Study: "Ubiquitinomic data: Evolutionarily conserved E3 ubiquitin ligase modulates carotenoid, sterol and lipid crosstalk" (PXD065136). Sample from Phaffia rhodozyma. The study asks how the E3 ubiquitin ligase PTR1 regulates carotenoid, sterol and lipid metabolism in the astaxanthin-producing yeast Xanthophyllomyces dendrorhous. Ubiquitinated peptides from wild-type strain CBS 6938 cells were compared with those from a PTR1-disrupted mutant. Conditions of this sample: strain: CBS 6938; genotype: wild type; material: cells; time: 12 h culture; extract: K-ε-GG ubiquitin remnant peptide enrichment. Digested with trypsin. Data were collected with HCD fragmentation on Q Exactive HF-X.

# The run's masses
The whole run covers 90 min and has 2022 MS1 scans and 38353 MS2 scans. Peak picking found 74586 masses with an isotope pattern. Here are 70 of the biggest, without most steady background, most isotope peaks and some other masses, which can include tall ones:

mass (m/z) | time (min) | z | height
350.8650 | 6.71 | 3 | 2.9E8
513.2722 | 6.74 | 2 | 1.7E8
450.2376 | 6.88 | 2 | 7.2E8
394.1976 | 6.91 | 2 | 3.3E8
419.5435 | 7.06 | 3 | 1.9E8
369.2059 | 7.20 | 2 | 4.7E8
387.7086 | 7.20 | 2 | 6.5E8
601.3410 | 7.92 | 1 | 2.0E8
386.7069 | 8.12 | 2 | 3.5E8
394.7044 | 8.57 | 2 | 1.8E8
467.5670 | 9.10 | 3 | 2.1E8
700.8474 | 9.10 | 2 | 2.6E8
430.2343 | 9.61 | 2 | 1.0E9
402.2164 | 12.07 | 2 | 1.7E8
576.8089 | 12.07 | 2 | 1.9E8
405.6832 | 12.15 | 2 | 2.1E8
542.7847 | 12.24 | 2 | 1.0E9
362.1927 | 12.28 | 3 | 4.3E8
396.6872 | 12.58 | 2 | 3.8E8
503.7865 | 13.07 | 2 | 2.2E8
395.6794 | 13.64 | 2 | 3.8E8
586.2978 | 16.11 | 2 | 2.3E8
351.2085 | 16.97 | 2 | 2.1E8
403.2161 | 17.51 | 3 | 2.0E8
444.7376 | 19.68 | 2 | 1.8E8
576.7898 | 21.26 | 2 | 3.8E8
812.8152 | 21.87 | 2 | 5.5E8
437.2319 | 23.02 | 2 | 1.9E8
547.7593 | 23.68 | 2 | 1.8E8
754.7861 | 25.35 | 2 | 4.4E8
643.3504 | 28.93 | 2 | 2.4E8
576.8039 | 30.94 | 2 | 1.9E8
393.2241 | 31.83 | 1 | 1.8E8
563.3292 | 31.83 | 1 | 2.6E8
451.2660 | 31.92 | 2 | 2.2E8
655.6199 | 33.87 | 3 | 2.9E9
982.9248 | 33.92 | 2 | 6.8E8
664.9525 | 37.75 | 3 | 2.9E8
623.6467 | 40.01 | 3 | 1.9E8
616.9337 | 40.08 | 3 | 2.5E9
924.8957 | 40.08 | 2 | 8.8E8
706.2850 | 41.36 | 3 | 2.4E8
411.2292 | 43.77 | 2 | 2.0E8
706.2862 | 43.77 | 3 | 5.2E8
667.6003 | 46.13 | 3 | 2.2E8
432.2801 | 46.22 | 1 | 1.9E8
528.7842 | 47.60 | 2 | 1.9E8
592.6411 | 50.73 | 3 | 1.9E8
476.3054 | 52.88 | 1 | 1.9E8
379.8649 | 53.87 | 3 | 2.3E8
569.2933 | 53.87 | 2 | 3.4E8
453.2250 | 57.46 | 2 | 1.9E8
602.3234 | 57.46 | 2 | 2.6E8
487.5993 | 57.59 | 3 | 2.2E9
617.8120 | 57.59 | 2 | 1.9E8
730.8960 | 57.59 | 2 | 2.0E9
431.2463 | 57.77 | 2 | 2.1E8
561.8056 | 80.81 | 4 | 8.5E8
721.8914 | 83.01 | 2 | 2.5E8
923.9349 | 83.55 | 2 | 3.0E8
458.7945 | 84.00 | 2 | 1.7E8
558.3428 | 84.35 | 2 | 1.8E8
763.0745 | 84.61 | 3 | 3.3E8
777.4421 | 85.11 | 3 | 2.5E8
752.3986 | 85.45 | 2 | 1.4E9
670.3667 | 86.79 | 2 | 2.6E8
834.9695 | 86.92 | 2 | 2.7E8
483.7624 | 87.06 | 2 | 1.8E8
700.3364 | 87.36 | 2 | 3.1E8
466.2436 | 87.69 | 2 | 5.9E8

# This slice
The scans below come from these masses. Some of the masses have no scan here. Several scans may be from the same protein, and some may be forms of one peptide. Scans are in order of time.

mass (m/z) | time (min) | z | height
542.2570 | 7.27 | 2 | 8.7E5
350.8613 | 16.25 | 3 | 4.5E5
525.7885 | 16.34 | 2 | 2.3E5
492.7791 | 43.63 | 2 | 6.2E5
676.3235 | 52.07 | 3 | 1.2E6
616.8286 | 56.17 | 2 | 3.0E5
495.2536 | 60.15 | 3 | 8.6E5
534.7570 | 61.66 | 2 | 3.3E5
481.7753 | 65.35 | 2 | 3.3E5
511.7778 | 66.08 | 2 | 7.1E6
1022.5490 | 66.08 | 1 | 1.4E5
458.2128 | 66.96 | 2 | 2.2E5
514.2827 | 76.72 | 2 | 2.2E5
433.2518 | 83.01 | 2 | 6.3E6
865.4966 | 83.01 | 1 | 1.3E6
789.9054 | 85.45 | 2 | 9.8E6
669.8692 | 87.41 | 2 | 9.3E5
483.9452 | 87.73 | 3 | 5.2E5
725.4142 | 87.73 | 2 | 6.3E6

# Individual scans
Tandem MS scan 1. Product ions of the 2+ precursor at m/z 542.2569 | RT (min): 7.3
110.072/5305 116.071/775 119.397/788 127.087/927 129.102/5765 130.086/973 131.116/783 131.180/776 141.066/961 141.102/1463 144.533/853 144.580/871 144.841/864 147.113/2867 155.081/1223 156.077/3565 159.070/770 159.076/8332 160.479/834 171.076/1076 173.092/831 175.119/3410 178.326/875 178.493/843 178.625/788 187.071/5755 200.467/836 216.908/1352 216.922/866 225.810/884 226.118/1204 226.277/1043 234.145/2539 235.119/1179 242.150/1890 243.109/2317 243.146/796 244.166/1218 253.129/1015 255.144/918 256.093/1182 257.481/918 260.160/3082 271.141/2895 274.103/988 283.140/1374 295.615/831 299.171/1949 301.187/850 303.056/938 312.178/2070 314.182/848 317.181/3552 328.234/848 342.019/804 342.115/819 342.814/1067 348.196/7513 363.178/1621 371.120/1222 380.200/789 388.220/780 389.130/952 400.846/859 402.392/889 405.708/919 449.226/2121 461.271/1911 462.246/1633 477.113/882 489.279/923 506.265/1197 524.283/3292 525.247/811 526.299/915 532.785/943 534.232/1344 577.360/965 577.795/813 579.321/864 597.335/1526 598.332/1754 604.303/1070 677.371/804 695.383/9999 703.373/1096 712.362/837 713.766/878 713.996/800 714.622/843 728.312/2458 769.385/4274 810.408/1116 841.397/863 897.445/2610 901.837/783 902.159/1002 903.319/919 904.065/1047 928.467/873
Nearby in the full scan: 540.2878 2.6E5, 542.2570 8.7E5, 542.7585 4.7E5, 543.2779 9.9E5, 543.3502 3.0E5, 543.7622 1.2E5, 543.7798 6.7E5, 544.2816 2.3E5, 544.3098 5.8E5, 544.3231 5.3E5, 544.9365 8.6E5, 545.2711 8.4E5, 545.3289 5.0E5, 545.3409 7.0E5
Ranked matches:
1. DASDPHQVSK, firm
From: Aspartate--tRNA ligase, cytoplasmic (A0A0F7SGA7, Phaffia rhodozyma)
Peak identities: y1 +K (147.113); y2 +S (234.145); y4 +QV (461.271); y5 +H (598.332); y6 +P (695.383); y6++ (348.196); y7 +D (810.408); y7++ (405.708); y8 +S (897.445); y8++ (449.226); b2 +DA (187.071); b3 +S (274.103); b4 +D (389.130); y1-H2O (129.102); y1-NH3 (130.086); y6-H2O (677.371); b3-H2O (256.093); b4-H2O (371.120); a2 (159.076); PHQ internal (363.178); PHQV internal (462.246); Imm-H (110.072)

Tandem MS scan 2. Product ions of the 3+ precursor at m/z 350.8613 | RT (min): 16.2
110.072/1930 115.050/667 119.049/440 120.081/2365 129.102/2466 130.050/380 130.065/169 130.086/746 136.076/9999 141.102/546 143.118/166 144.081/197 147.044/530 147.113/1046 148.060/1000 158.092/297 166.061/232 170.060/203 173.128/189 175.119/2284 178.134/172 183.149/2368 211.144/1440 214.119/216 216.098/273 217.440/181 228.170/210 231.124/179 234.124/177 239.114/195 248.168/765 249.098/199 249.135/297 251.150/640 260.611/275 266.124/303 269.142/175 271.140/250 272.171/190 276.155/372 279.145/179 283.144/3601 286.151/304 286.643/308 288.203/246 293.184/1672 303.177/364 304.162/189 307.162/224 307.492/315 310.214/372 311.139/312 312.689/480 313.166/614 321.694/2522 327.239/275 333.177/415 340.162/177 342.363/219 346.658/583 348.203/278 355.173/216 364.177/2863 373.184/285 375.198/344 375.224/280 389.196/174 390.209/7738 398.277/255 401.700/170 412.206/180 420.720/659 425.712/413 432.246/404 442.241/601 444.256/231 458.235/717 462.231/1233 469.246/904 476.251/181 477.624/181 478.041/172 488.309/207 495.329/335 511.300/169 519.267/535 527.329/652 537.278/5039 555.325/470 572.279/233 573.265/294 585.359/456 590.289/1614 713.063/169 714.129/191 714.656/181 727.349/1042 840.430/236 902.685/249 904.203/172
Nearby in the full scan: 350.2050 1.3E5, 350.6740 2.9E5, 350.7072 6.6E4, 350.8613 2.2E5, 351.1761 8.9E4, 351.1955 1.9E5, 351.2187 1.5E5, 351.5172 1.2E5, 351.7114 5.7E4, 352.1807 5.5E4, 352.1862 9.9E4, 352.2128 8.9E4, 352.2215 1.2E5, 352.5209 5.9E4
Ranked matches:
1. LPLHQSAER, firm
From: Aspartate--tRNA ligase, cytoplasmic (A0A0F7SGA7, Phaffia rhodozyma)
Peak identities: y1 +R (175.119); y2 +E (304.162); y3 +A (375.198); y4 +S (462.231); y5 +Q (590.289); y6 +H (727.349); y6++ (364.177); y7 +L (840.430); y7++ (420.720); y8++ +P (469.246); y8+++ (313.166); b2 +LP (211.144); y1-NH3 (158.092); y2-H2O (286.151); y5-H2O (572.279); y5-NH3 (573.265); y5-H2O++ (286.643); y6-H2O++ (355.173); y7-NH3++ (412.206); a2 (183.149); PLH internal (348.203); Imm-H (110.072)

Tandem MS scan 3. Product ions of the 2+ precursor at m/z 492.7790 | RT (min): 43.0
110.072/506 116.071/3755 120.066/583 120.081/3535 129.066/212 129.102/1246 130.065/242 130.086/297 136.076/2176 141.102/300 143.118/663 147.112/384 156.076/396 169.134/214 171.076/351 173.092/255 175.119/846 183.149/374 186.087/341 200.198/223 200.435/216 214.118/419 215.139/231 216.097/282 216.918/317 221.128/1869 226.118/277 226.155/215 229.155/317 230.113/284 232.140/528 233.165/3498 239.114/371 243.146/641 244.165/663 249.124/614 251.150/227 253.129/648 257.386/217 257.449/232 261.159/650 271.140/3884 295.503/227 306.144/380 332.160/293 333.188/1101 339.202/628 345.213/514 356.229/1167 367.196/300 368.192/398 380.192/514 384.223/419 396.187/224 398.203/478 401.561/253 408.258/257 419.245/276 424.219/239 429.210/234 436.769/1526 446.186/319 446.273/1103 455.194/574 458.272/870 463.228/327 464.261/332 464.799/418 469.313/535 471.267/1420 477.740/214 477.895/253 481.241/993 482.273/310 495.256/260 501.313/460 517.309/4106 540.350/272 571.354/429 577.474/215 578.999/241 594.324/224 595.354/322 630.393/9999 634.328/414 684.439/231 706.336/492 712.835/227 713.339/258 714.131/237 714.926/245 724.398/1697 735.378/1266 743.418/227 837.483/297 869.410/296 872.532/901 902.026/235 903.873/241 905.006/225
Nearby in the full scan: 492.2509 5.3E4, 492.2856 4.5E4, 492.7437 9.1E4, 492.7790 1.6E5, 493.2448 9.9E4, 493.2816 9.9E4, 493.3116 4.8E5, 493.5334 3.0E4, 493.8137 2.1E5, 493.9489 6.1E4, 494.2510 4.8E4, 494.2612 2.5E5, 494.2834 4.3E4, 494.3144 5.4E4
Ranked matches:
1. FIEIHTPK, firm
From: Aspartate--tRNA ligase, cytoplasmic (A0A0F7SGA7, Phaffia rhodozyma)
Peak identities: y1 +K (147.112); y2 +P (244.165); y3 +T (345.213); y4 +H (482.273); y5 +I (595.354); y6 +E (724.398); y7 +I (837.483); y7++ (419.245); b2 +FI (261.159); y1-H2O (129.102); y1-NH3 (130.086); y2-H2O (226.155); y4-H2O (464.261); b2-H2O (243.146); a2 (233.165); Imm-H (110.072); Imm-F (120.081)

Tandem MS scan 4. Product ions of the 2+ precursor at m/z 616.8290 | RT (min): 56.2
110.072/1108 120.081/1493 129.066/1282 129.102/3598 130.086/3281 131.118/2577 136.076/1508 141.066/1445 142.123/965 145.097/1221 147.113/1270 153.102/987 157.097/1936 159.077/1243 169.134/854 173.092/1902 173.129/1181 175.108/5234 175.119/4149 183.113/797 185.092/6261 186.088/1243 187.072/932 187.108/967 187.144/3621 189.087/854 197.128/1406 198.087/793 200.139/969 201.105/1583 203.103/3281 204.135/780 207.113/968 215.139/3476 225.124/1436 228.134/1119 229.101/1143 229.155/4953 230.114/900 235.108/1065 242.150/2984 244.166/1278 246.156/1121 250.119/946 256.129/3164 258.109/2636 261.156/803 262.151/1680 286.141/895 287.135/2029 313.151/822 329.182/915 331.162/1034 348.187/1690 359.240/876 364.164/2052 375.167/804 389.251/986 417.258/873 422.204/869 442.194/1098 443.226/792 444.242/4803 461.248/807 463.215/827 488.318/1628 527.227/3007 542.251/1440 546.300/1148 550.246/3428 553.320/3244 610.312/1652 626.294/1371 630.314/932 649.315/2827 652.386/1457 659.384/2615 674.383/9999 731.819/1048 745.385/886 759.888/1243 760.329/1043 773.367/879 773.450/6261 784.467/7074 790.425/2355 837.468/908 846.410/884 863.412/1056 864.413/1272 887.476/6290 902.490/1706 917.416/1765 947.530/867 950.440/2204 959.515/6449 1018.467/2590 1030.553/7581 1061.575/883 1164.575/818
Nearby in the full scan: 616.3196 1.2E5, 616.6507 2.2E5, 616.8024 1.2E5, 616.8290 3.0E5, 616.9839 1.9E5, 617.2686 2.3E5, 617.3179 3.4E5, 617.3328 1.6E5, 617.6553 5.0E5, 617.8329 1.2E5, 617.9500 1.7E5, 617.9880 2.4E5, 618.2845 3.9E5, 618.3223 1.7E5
Ranked matches:
1. TTAGEVGEVLTR, firm
From: Zinc finger, C2HC5-type (A0A0F7SH69, Phaffia rhodozyma)
Peak identities: y1 +R (175.119); y3 +LT (389.251); y4 +V (488.318); y6 +GE (674.383); y7 +V (773.450); y8 +E (902.490); y9 +G (959.515); y10 +A (1030.553); b2 +TT (203.103); b4 +AG (331.162); y6-NH3++ (329.182); b2-H2O (185.092); b3-H2O (256.129); b4-H2O (313.151); b5-H2O (442.194); a2 (175.108); TAG internal (230.114); AGE internal (258.109); GEV internal (286.141)

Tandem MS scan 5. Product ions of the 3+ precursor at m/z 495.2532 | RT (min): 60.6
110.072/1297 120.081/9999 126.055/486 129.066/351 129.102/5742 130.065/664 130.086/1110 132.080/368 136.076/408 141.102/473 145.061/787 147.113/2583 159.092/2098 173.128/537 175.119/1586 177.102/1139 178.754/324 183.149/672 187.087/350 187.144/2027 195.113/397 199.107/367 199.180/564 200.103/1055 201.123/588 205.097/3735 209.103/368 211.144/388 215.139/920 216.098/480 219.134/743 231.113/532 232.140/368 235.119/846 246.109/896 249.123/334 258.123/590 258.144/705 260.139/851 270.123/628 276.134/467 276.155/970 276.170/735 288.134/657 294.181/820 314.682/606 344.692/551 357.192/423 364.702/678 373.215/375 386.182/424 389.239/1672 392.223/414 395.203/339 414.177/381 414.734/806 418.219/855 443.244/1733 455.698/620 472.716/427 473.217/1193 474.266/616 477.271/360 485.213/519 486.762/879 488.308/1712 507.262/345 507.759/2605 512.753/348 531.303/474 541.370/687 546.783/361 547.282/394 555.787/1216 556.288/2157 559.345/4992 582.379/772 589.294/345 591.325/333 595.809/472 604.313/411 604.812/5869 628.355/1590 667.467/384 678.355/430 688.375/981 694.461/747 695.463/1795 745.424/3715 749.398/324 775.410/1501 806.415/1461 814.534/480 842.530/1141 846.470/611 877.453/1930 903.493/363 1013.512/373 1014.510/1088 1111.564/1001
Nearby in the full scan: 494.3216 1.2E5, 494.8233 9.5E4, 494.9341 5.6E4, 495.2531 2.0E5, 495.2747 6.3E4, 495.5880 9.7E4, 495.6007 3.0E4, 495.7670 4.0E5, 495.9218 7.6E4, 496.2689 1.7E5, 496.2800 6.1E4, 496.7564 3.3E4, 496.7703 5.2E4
Ranked matches:
1. FGAPPHAGAGFGLER, firm
From: Aspartate--tRNA ligase, cytoplasmic (A0A0F7SGA7, Phaffia rhodozyma)
Peak identities: y1 +R (175.119); y4 +GLE (474.266); y6 +GF (678.355); y7 +A (749.398); y8 +G (806.415); y9 +A (877.453); y10 +H (1014.510); y10++ (507.759); y11 +P (1111.564); y11++ (556.288); y12++ +P (604.812); b2 +FG (205.097); b3 +A (276.134); y5-NH3 (604.313); y11-H2O++ (547.282); y12-H2O++ (595.809); b2-H2O (187.087); b3-H2O (258.123); b6-H2O (589.294); a2 (177.102); AGA internal (200.103); Imm-H (110.072); Imm-F (120.081)

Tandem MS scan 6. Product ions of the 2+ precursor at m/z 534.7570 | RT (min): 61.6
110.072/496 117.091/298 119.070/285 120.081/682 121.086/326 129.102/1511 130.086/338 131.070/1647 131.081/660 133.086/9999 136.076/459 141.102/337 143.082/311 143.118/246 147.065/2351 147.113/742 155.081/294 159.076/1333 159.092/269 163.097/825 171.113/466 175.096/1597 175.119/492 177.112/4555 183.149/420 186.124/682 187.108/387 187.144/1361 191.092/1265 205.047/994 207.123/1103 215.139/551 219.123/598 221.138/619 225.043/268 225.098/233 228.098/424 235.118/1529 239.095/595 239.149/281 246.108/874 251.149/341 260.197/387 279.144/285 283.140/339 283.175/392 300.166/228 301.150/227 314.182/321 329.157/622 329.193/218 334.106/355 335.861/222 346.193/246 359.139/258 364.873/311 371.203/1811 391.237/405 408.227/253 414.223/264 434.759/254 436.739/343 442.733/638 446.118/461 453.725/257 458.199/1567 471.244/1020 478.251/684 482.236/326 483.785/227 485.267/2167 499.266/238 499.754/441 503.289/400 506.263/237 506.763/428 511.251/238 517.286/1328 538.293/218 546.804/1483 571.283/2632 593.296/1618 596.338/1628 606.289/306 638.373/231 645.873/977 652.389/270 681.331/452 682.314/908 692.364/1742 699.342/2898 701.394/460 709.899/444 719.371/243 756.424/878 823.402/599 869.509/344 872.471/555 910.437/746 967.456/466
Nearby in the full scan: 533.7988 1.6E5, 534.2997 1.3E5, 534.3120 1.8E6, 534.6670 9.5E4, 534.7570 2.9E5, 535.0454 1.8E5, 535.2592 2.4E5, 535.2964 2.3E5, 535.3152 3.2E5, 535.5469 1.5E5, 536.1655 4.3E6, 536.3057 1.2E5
Ranked matches:
1. TGSMVSDMLK, firm
From: Zinc finger, C2HC5-type (A0A0F7SH69, Phaffia rhodozyma)
Peak identities: y1 +K (147.113); y2 +L (260.197); y3 +M (391.237); y4 +D (506.263); y5 +S (593.296); y6 +V (692.364); y7 +M (823.402); y8 +S (910.437); y9 +G (967.456); b2 +TG (159.076); b3 +S (246.108); y1-H2O (129.102); y1-NH3 (130.086); b3-H2O (228.098); b4-H2O (359.139); a2 (131.081)

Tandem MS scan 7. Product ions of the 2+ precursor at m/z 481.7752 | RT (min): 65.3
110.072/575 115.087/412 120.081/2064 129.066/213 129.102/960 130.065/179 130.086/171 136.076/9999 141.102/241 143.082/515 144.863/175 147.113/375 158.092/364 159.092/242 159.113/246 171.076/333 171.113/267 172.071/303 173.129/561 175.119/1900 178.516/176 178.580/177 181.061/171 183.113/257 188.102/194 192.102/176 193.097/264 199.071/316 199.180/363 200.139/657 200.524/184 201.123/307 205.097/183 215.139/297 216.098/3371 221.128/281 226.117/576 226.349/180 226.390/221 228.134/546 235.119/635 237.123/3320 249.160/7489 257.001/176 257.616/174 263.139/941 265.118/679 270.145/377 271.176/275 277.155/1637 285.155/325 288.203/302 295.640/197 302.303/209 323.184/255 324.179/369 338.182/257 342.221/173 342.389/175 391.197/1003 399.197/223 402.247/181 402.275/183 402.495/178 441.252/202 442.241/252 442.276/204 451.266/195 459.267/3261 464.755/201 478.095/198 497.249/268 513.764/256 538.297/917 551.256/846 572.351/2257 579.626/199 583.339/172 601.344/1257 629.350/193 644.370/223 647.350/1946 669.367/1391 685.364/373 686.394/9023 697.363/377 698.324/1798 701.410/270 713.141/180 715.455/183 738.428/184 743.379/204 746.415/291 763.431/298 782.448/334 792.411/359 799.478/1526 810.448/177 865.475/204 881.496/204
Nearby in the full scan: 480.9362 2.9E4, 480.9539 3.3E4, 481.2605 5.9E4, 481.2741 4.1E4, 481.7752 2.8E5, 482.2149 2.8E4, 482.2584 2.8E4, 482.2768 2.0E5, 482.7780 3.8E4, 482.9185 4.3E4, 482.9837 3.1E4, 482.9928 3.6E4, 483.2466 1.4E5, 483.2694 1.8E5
Ranked matches:
1. YLNLGNIR, firm
From: Aspartate--tRNA ligase, cytoplasmic (A0A0F7SGA7, Phaffia rhodozyma)
Peak identities: y1 +R (175.119); y2 +I (288.203); y3 +N (402.247); y4 +G (459.267); y5 +L (572.351); y6 +N (686.394); y7 +L (799.478); b2 +YL (277.155); b3 +N (391.197); y1-NH3 (158.092); y2-NH3 (271.176); y4-NH3 (442.241); y6-NH3 (669.367); y7-NH3 (782.448); a2 (249.160); LG internal (171.113); GN internal (172.071); LN-CO internal (200.139); LN internal (228.134); NLG internal (285.155); NLGN internal (399.197); Imm-Y (136.076)

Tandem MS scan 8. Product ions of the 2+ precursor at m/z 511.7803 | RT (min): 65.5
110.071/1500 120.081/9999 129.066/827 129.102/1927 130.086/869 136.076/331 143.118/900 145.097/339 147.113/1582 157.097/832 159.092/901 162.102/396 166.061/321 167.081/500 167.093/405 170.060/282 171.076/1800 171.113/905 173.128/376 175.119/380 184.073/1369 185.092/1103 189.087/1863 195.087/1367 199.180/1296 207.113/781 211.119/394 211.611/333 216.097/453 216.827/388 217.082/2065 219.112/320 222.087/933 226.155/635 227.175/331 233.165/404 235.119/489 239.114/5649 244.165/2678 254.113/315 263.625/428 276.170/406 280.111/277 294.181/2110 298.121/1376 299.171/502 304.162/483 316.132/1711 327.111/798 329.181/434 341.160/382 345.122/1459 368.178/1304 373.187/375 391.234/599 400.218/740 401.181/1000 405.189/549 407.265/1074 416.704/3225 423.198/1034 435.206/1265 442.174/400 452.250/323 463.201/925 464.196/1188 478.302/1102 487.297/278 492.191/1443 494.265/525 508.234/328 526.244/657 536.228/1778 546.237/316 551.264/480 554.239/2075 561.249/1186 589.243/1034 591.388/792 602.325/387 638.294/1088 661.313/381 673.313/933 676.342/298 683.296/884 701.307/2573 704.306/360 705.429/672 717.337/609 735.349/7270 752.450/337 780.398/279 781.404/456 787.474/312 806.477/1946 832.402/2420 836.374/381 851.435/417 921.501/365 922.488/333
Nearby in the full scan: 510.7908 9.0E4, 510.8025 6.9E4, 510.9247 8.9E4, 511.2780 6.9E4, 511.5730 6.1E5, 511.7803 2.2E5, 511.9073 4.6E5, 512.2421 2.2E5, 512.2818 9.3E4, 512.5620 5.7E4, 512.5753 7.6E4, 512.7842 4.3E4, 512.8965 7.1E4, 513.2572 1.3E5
Ranked matches:
1. TDTNLAIFK, firm
From: Aspartate--tRNA ligase, cytoplasmic (A0A0F7SGA7, Phaffia rhodozyma)
Peak identities: y1 +K (147.113); y2 +F (294.181); y3 +I (407.265); y4 +A (478.302); y5 +L (591.388); y6 +N (705.429); y7 +T (806.477); y8 +D (921.501); b2 +TD (217.082); y1-H2O (129.102); y1-NH3 (130.086); y2-H2O (276.170); y8-H2O++ (452.250); a2 (189.087); NLA internal (299.171); TNL internal (329.181); TNLA internal (400.218); Imm-F (120.081)
Probable co-eluting peptide: THPSMFPPSC(cam)FPK [z=3] - b2 (239.114); y2 (244.165); y3 (391.234); b4 (423.198); y4 (551.264); b5 (554.239); y5 (638.294); b6 (701.307); y6 (735.349); y7 (832.402)

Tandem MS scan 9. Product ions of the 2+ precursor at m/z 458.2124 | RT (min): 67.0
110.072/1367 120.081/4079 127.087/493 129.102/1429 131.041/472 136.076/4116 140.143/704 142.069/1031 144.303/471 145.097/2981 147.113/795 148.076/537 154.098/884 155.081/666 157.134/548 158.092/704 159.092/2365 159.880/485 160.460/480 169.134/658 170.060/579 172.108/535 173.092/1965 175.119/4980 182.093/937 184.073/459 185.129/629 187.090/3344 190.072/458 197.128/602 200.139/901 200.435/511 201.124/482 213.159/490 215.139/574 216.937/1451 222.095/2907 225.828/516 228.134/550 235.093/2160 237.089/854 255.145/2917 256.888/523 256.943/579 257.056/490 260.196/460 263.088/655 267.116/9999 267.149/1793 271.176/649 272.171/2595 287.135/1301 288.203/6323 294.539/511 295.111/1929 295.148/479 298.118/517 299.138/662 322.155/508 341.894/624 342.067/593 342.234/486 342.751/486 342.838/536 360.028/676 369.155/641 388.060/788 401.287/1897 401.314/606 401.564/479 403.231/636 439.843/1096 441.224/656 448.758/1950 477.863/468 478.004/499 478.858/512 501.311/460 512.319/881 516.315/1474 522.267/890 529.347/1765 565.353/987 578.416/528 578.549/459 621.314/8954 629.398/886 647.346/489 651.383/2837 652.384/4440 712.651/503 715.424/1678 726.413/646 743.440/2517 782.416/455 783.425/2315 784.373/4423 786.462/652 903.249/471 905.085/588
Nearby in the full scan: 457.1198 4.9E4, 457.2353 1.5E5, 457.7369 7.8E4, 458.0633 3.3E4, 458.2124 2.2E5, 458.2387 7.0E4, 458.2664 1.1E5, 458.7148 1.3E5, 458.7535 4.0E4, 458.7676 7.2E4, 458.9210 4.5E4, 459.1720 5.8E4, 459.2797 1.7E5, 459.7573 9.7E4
Ranked matches: no peptide assigned
Seems to contain ions of: TANILDLR [z=2] - b2 (173.092); y1 (175.119); b3 (287.135); y2 (288.203); y3 (403.231); y4 (516.315); y5 (629.398); y6 (743.440)

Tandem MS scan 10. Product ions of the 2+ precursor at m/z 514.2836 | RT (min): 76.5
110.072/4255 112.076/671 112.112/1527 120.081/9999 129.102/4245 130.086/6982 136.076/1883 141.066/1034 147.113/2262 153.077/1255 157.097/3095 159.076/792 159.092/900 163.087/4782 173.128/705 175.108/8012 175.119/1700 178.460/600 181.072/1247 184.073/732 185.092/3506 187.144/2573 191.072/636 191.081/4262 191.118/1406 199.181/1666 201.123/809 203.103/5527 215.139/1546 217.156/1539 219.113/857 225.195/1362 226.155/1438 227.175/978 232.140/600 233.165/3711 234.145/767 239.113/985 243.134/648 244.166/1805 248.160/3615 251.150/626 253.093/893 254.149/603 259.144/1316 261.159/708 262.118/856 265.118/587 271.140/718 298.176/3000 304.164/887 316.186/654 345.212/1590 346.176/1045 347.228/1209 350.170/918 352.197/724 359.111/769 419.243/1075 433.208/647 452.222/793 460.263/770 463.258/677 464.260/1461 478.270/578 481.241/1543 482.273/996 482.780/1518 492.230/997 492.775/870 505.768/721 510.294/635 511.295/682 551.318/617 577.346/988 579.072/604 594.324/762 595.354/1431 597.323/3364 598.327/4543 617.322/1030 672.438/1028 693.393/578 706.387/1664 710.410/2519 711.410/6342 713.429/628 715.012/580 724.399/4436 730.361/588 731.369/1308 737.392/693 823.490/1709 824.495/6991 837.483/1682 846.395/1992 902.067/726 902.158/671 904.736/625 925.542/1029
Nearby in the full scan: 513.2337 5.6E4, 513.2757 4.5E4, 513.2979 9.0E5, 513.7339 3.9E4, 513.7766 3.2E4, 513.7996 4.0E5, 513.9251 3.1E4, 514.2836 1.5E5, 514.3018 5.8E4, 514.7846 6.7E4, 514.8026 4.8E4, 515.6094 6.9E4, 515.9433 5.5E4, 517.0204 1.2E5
Compared with scan 3, the neutral mass is about 43.01 Da heavier. Shared peaks include scan 3's y1, y2, y3, y4, y5, y6, y7 and y7++. Moved by the same mass: that scan's b2 to 304.164.
Ranked matches:
1. (carb)-FIEIHTPK, good
From: Aspartate--tRNA ligase, cytoplasmic (A0A0F7SGA7, Phaffia rhodozyma)
Peak identities: y1 +K (147.113); y2 +P (244.166); y3 +T (345.212); y4 +H (482.273); y5 +I (595.354); y6 +E (724.399); y7 +I (837.483); y7++ (419.243); b1 +(carb)-F (191.081); b2 +I (304.164); b3 +E (433.208); y1-H2O (129.102); y1-NH3 (130.086); y2-H2O (226.155); y4-H2O (464.260); y5-H2O (577.346); y6-H2O (706.387); a1 (163.087); precursor-NH3++ (505.768); IHT internal (352.197); EIHT internal (481.241); Imm-H (110.072); Imm-F (120.081)

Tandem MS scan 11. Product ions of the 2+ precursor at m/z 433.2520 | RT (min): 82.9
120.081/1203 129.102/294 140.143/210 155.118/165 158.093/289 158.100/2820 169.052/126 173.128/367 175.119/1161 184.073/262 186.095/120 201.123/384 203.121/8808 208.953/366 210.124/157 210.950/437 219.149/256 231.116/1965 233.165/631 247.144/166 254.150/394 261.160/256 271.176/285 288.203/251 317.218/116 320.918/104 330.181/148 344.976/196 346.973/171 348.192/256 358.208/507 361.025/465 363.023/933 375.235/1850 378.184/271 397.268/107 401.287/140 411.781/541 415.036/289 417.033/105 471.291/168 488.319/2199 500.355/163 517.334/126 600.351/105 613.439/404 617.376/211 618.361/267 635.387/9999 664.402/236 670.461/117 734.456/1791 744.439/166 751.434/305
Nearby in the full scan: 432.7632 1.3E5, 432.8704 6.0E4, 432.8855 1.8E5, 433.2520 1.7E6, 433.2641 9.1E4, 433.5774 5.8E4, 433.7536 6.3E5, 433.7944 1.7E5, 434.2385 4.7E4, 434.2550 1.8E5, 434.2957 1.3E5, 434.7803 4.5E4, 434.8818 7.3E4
Ranked matches:
1. MVFLSLR, firm
From: Aspartate--tRNA ligase, cytoplasmic (A0A0F7SGA7, Phaffia rhodozyma)
Peak identities: y1 +R (175.119); y2 +L (288.203); y3 +S (375.235); y4 +L (488.319); y5 +F (635.387); y6 +V (734.456); b2 +MV (231.116); b3 +F (378.184); y1-NH3 (158.093); y2-NH3 (271.176); y3-NH3 (358.208); y4-NH3 (471.291); y5-H2O (617.376); y5-NH3 (618.361); a2 (203.121); LS-CO internal (173.128); LS internal (201.123); VF-CO internal (219.149); FL-CO internal (233.165); VF internal (247.144); FL internal (261.160); FLS-H2O internal (330.181); FLS internal (348.192); Imm-F (120.081)

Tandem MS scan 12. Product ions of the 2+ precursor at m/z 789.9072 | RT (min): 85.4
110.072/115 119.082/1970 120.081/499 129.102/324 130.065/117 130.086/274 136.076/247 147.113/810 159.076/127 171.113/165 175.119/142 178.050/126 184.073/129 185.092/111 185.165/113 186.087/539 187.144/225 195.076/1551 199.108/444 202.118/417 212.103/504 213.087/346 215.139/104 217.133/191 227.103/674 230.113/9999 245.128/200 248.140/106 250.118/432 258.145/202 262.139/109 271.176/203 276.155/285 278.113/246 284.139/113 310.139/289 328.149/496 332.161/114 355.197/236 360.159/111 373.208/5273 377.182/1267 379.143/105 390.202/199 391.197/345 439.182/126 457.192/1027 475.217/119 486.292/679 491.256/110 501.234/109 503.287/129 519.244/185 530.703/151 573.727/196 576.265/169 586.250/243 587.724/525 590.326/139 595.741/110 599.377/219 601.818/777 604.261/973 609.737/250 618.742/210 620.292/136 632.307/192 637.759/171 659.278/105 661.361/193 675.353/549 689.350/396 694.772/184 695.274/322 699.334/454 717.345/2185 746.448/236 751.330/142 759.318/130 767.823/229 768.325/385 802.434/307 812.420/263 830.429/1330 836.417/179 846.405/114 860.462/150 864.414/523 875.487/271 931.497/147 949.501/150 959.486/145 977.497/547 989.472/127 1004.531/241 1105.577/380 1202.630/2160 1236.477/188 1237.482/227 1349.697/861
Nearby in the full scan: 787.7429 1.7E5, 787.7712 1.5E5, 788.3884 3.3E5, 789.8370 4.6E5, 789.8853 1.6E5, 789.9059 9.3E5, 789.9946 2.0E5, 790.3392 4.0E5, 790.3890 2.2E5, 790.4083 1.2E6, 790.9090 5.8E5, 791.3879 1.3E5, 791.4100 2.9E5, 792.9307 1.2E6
Ranked matches:
1. TQFPTEEFLIPEK, firm
From: Aspartate--tRNA ligase, cytoplasmic (A0A0F7SGA7, Phaffia rhodozyma)
Peak identities: y1 +K (147.113); y2 +E (276.155); y3 +P (373.208); y4 +I (486.292); y5 +L (599.377); y6 +F (746.448); y7 +E (875.487); y8 +E (1004.531); y9 +T (1105.577); y10 +P (1202.630); y10++ (601.818); y11 +F (1349.697); y11++ (675.353); b2 +TQ (230.113); b3 +F (377.182); y1-H2O (129.102); y1-NH3 (130.086); y2-H2O (258.145); y3-H2O (355.197); b2-H2O (212.103); b2-NH3 (213.087); b3-NH3 (360.159); a2 (202.118); PT-CO internal (171.113); PT internal (199.108); FP-CO internal (217.133); PE internal (227.103); FP internal (245.128); PTE-H2O internal (310.139); PTE internal (328.149); EFL internal (390.202); PTEE internal (457.192); FPTE internal (475.217); EFLI internal (503.287); EEFL internal (519.244); PTEEF internal (604.261); PTEEFL internal (717.345); Imm-F (120.081)
Probable co-eluting peptide: NYLLFAC(cam)HMTNAAAQAVQTSR [z=3] - y1 (175.119); b2 (278.113); b3 (391.197); y4 (491.256); y5 (590.326); y6 (661.361); y8 (860.462); y9 (931.497)

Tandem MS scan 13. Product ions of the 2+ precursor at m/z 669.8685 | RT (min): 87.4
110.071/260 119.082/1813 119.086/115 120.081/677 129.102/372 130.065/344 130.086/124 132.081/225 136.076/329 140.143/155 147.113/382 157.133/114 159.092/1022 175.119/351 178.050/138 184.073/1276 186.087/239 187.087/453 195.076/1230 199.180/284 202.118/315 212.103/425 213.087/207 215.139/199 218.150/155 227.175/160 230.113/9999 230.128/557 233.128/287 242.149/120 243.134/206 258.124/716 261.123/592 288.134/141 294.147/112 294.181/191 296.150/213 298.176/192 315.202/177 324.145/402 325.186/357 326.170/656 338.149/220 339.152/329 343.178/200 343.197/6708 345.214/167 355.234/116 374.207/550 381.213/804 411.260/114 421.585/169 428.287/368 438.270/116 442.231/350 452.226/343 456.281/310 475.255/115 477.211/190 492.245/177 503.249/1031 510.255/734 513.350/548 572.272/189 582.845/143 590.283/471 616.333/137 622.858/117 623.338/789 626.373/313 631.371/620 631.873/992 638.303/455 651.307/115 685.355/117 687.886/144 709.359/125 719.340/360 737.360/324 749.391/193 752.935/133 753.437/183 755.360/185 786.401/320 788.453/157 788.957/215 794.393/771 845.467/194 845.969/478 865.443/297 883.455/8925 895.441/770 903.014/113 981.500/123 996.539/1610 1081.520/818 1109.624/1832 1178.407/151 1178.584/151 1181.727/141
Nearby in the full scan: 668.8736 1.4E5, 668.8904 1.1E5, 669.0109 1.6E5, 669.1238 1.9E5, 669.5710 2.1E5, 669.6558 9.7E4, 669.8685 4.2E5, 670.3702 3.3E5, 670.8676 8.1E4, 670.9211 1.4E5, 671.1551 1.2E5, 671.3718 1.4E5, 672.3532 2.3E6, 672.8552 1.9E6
Ranked matches:
1. TQLIPYLESFK, firm
From: Zinc finger, C2HC5-type (A0A0F7SH69, Phaffia rhodozyma)
Peak identities: y1 +K (147.113); y2 +F (294.181); y3 +S (381.213); y4 +E (510.255); y5 +L (623.338); y6 +Y (786.401); y7 +P (883.455); y7++ (442.231); y8 +I (996.539); y9 +L (1109.624); b2 +TQ (230.113); b3 +L (343.197); b4 +I (456.281); y1-H2O (129.102); y1-NH3 (130.086); y4-H2O (492.245); y7-H2O (865.443); b2-H2O (212.103); b2-NH3 (213.087); b3-H2O (325.186); b3-NH3 (326.170); b4-H2O (438.270); a2 (202.118); a3 (315.202); a4 (428.287); LI-CO internal (199.180); LE-CO internal (215.139); LI internal (227.175); PY-CO internal (233.128); QL internal (242.149); LE internal (243.134); PY internal (261.123); QLI internal (355.234); IPY internal (374.207); PYLE internal (503.249); PYLES internal (590.283); Imm-F (120.081); Imm-Y (136.076)
Probable co-eluting peptide: AWWTGVWYNR [z=2] - y1 (175.119); b2 (258.124); y3 (452.226); y4 (638.303); y6 (794.393); y7 (895.441); y8 (1081.520)

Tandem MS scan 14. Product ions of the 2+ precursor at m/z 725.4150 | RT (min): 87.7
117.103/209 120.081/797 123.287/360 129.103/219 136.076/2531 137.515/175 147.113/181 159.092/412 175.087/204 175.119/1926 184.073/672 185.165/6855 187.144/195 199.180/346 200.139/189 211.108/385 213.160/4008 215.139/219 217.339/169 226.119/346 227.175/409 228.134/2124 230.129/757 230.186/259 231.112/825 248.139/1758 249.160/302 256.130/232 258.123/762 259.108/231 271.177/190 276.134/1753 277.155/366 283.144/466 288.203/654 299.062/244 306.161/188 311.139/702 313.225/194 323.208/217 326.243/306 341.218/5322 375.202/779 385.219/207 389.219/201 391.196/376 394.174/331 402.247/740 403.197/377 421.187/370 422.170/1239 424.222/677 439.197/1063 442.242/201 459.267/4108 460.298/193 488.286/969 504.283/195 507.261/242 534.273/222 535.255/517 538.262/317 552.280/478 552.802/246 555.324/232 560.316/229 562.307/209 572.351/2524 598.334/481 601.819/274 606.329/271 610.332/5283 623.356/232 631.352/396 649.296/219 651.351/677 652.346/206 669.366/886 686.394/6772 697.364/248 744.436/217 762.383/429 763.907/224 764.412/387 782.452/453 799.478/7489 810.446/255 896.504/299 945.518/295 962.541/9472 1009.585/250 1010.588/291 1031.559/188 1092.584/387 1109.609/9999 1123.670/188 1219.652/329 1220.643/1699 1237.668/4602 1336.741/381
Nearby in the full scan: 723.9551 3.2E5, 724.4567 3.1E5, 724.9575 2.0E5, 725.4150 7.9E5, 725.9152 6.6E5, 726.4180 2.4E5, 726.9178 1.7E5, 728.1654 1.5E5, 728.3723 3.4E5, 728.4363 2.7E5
Compared with scan 7, this peptide measures about 487.28 Da heavier. Recurring here: that scan's y1, y2, y3, y4, y5, y6 and y7.
Ranked matches:
1. IVQFYLNLGNIR, firm
From: Aspartate--tRNA ligase, cytoplasmic (A0A0F7SGA7, Phaffia rhodozyma)
Peak identities: y1 +R (175.119); y2 +I (288.203); y3 +N (402.247); y4 +G (459.267); y5 +L (572.351); y6 +N (686.394); y7 +L (799.478); y8 +Y (962.541); y9 +F (1109.609); y10 +Q (1237.668); y11 +V (1336.741); b2 +IV (213.160); b3 +Q (341.218); b4 +F (488.286); b5 +Y (651.351); y2-NH3 (271.177); y3-NH3 (385.219); y4-NH3 (442.242); y5-NH3 (555.324); y6-NH3 (669.366); y7-NH3 (782.452); y8-NH3 (945.518); y9-NH3 (1092.584); y10-NH3 (1220.643); b3-H2O (323.208); b9-NH3 (1031.559); a2 (185.165); a3 (313.225); a5 (623.356); VQ-CO internal (200.139); VQ internal (228.134); QF-CO internal (248.139); YL-CO internal (249.160); QF internal (276.134); YL internal (277.155); FY-CO internal (283.144); FY internal (311.139); VQF internal (375.202); YLN internal (391.196); FYL internal (424.222); QFY internal (439.197); YLNL internal (504.283); VQFY internal (538.262); QFYL internal (552.280); Imm-F (120.081); Imm-Y (136.076)

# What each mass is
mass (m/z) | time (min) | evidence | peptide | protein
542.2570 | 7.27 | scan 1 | DASDPHQVSK | Aspartate--tRNA ligase, cytoplasmic (A0A0F7SGA7)
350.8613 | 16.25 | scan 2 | LPLHQSAER | Aspartate--tRNA ligase, cytoplasmic (A0A0F7SGA7)
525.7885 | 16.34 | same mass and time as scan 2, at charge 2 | LPLHQSAER | Aspartate--tRNA ligase, cytoplasmic (A0A0F7SGA7)
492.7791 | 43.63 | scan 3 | FIEIHTPK | Aspartate--tRNA ligase, cytoplasmic (A0A0F7SGA7)
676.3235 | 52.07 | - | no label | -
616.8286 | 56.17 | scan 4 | TTAGEVGEVLTR | Zinc finger, C2HC5-type (A0A0F7SH69)
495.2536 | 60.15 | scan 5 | FGAPPHAGAGFGLER | Aspartate--tRNA ligase, cytoplasmic (A0A0F7SGA7)
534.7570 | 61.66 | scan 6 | TGSMVSDMLK | Zinc finger, C2HC5-type (A0A0F7SH69)
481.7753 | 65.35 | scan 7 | YLNLGNIR | Aspartate--tRNA ligase, cytoplasmic (A0A0F7SGA7)
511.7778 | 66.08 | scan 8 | TDTNLAIFK | Aspartate--tRNA ligase, cytoplasmic (A0A0F7SGA7)
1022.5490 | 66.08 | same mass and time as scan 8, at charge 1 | TDTNLAIFK | Aspartate--tRNA ligase, cytoplasmic (A0A0F7SGA7)
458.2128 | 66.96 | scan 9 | no label | -
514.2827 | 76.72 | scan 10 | (carb)-FIEIHTPK | Aspartate--tRNA ligase, cytoplasmic (A0A0F7SGA7)
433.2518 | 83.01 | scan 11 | MVFLSLR | Aspartate--tRNA ligase, cytoplasmic (A0A0F7SGA7)
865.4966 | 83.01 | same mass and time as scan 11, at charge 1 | MVFLSLR | Aspartate--tRNA ligase, cytoplasmic (A0A0F7SGA7)
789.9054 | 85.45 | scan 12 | TQFPTEEFLIPEK | Aspartate--tRNA ligase, cytoplasmic (A0A0F7SGA7)
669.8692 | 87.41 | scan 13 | TQLIPYLESFK | Zinc finger, C2HC5-type (A0A0F7SH69)
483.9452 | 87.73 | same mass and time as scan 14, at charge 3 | IVQFYLNLGNIR | Aspartate--tRNA ligase, cytoplasmic (A0A0F7SGA7)
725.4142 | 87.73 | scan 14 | IVQFYLNLGNIR | Aspartate--tRNA ligase, cytoplasmic (A0A0F7SGA7)

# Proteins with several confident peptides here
- Scans 1, 2, 3, 5, 7, 8, 10, 11, 12 and 14: 9 peptides of Aspartate--tRNA ligase, cytoplasmic (A0A0F7SGA7, Phaffia rhodozyma). These scans cover residues 79-87, 123-129, 144-153, 245-253, 271-278, 386-398 and 523-549 of its 563 residues.
- Scans 4, 6 and 13: 3 peptides of Zinc finger, C2HC5-type (A0A0F7SH69, Phaffia rhodozyma). These scans cover residues 20-30, 169-178 and 569-580 of its 603 residues.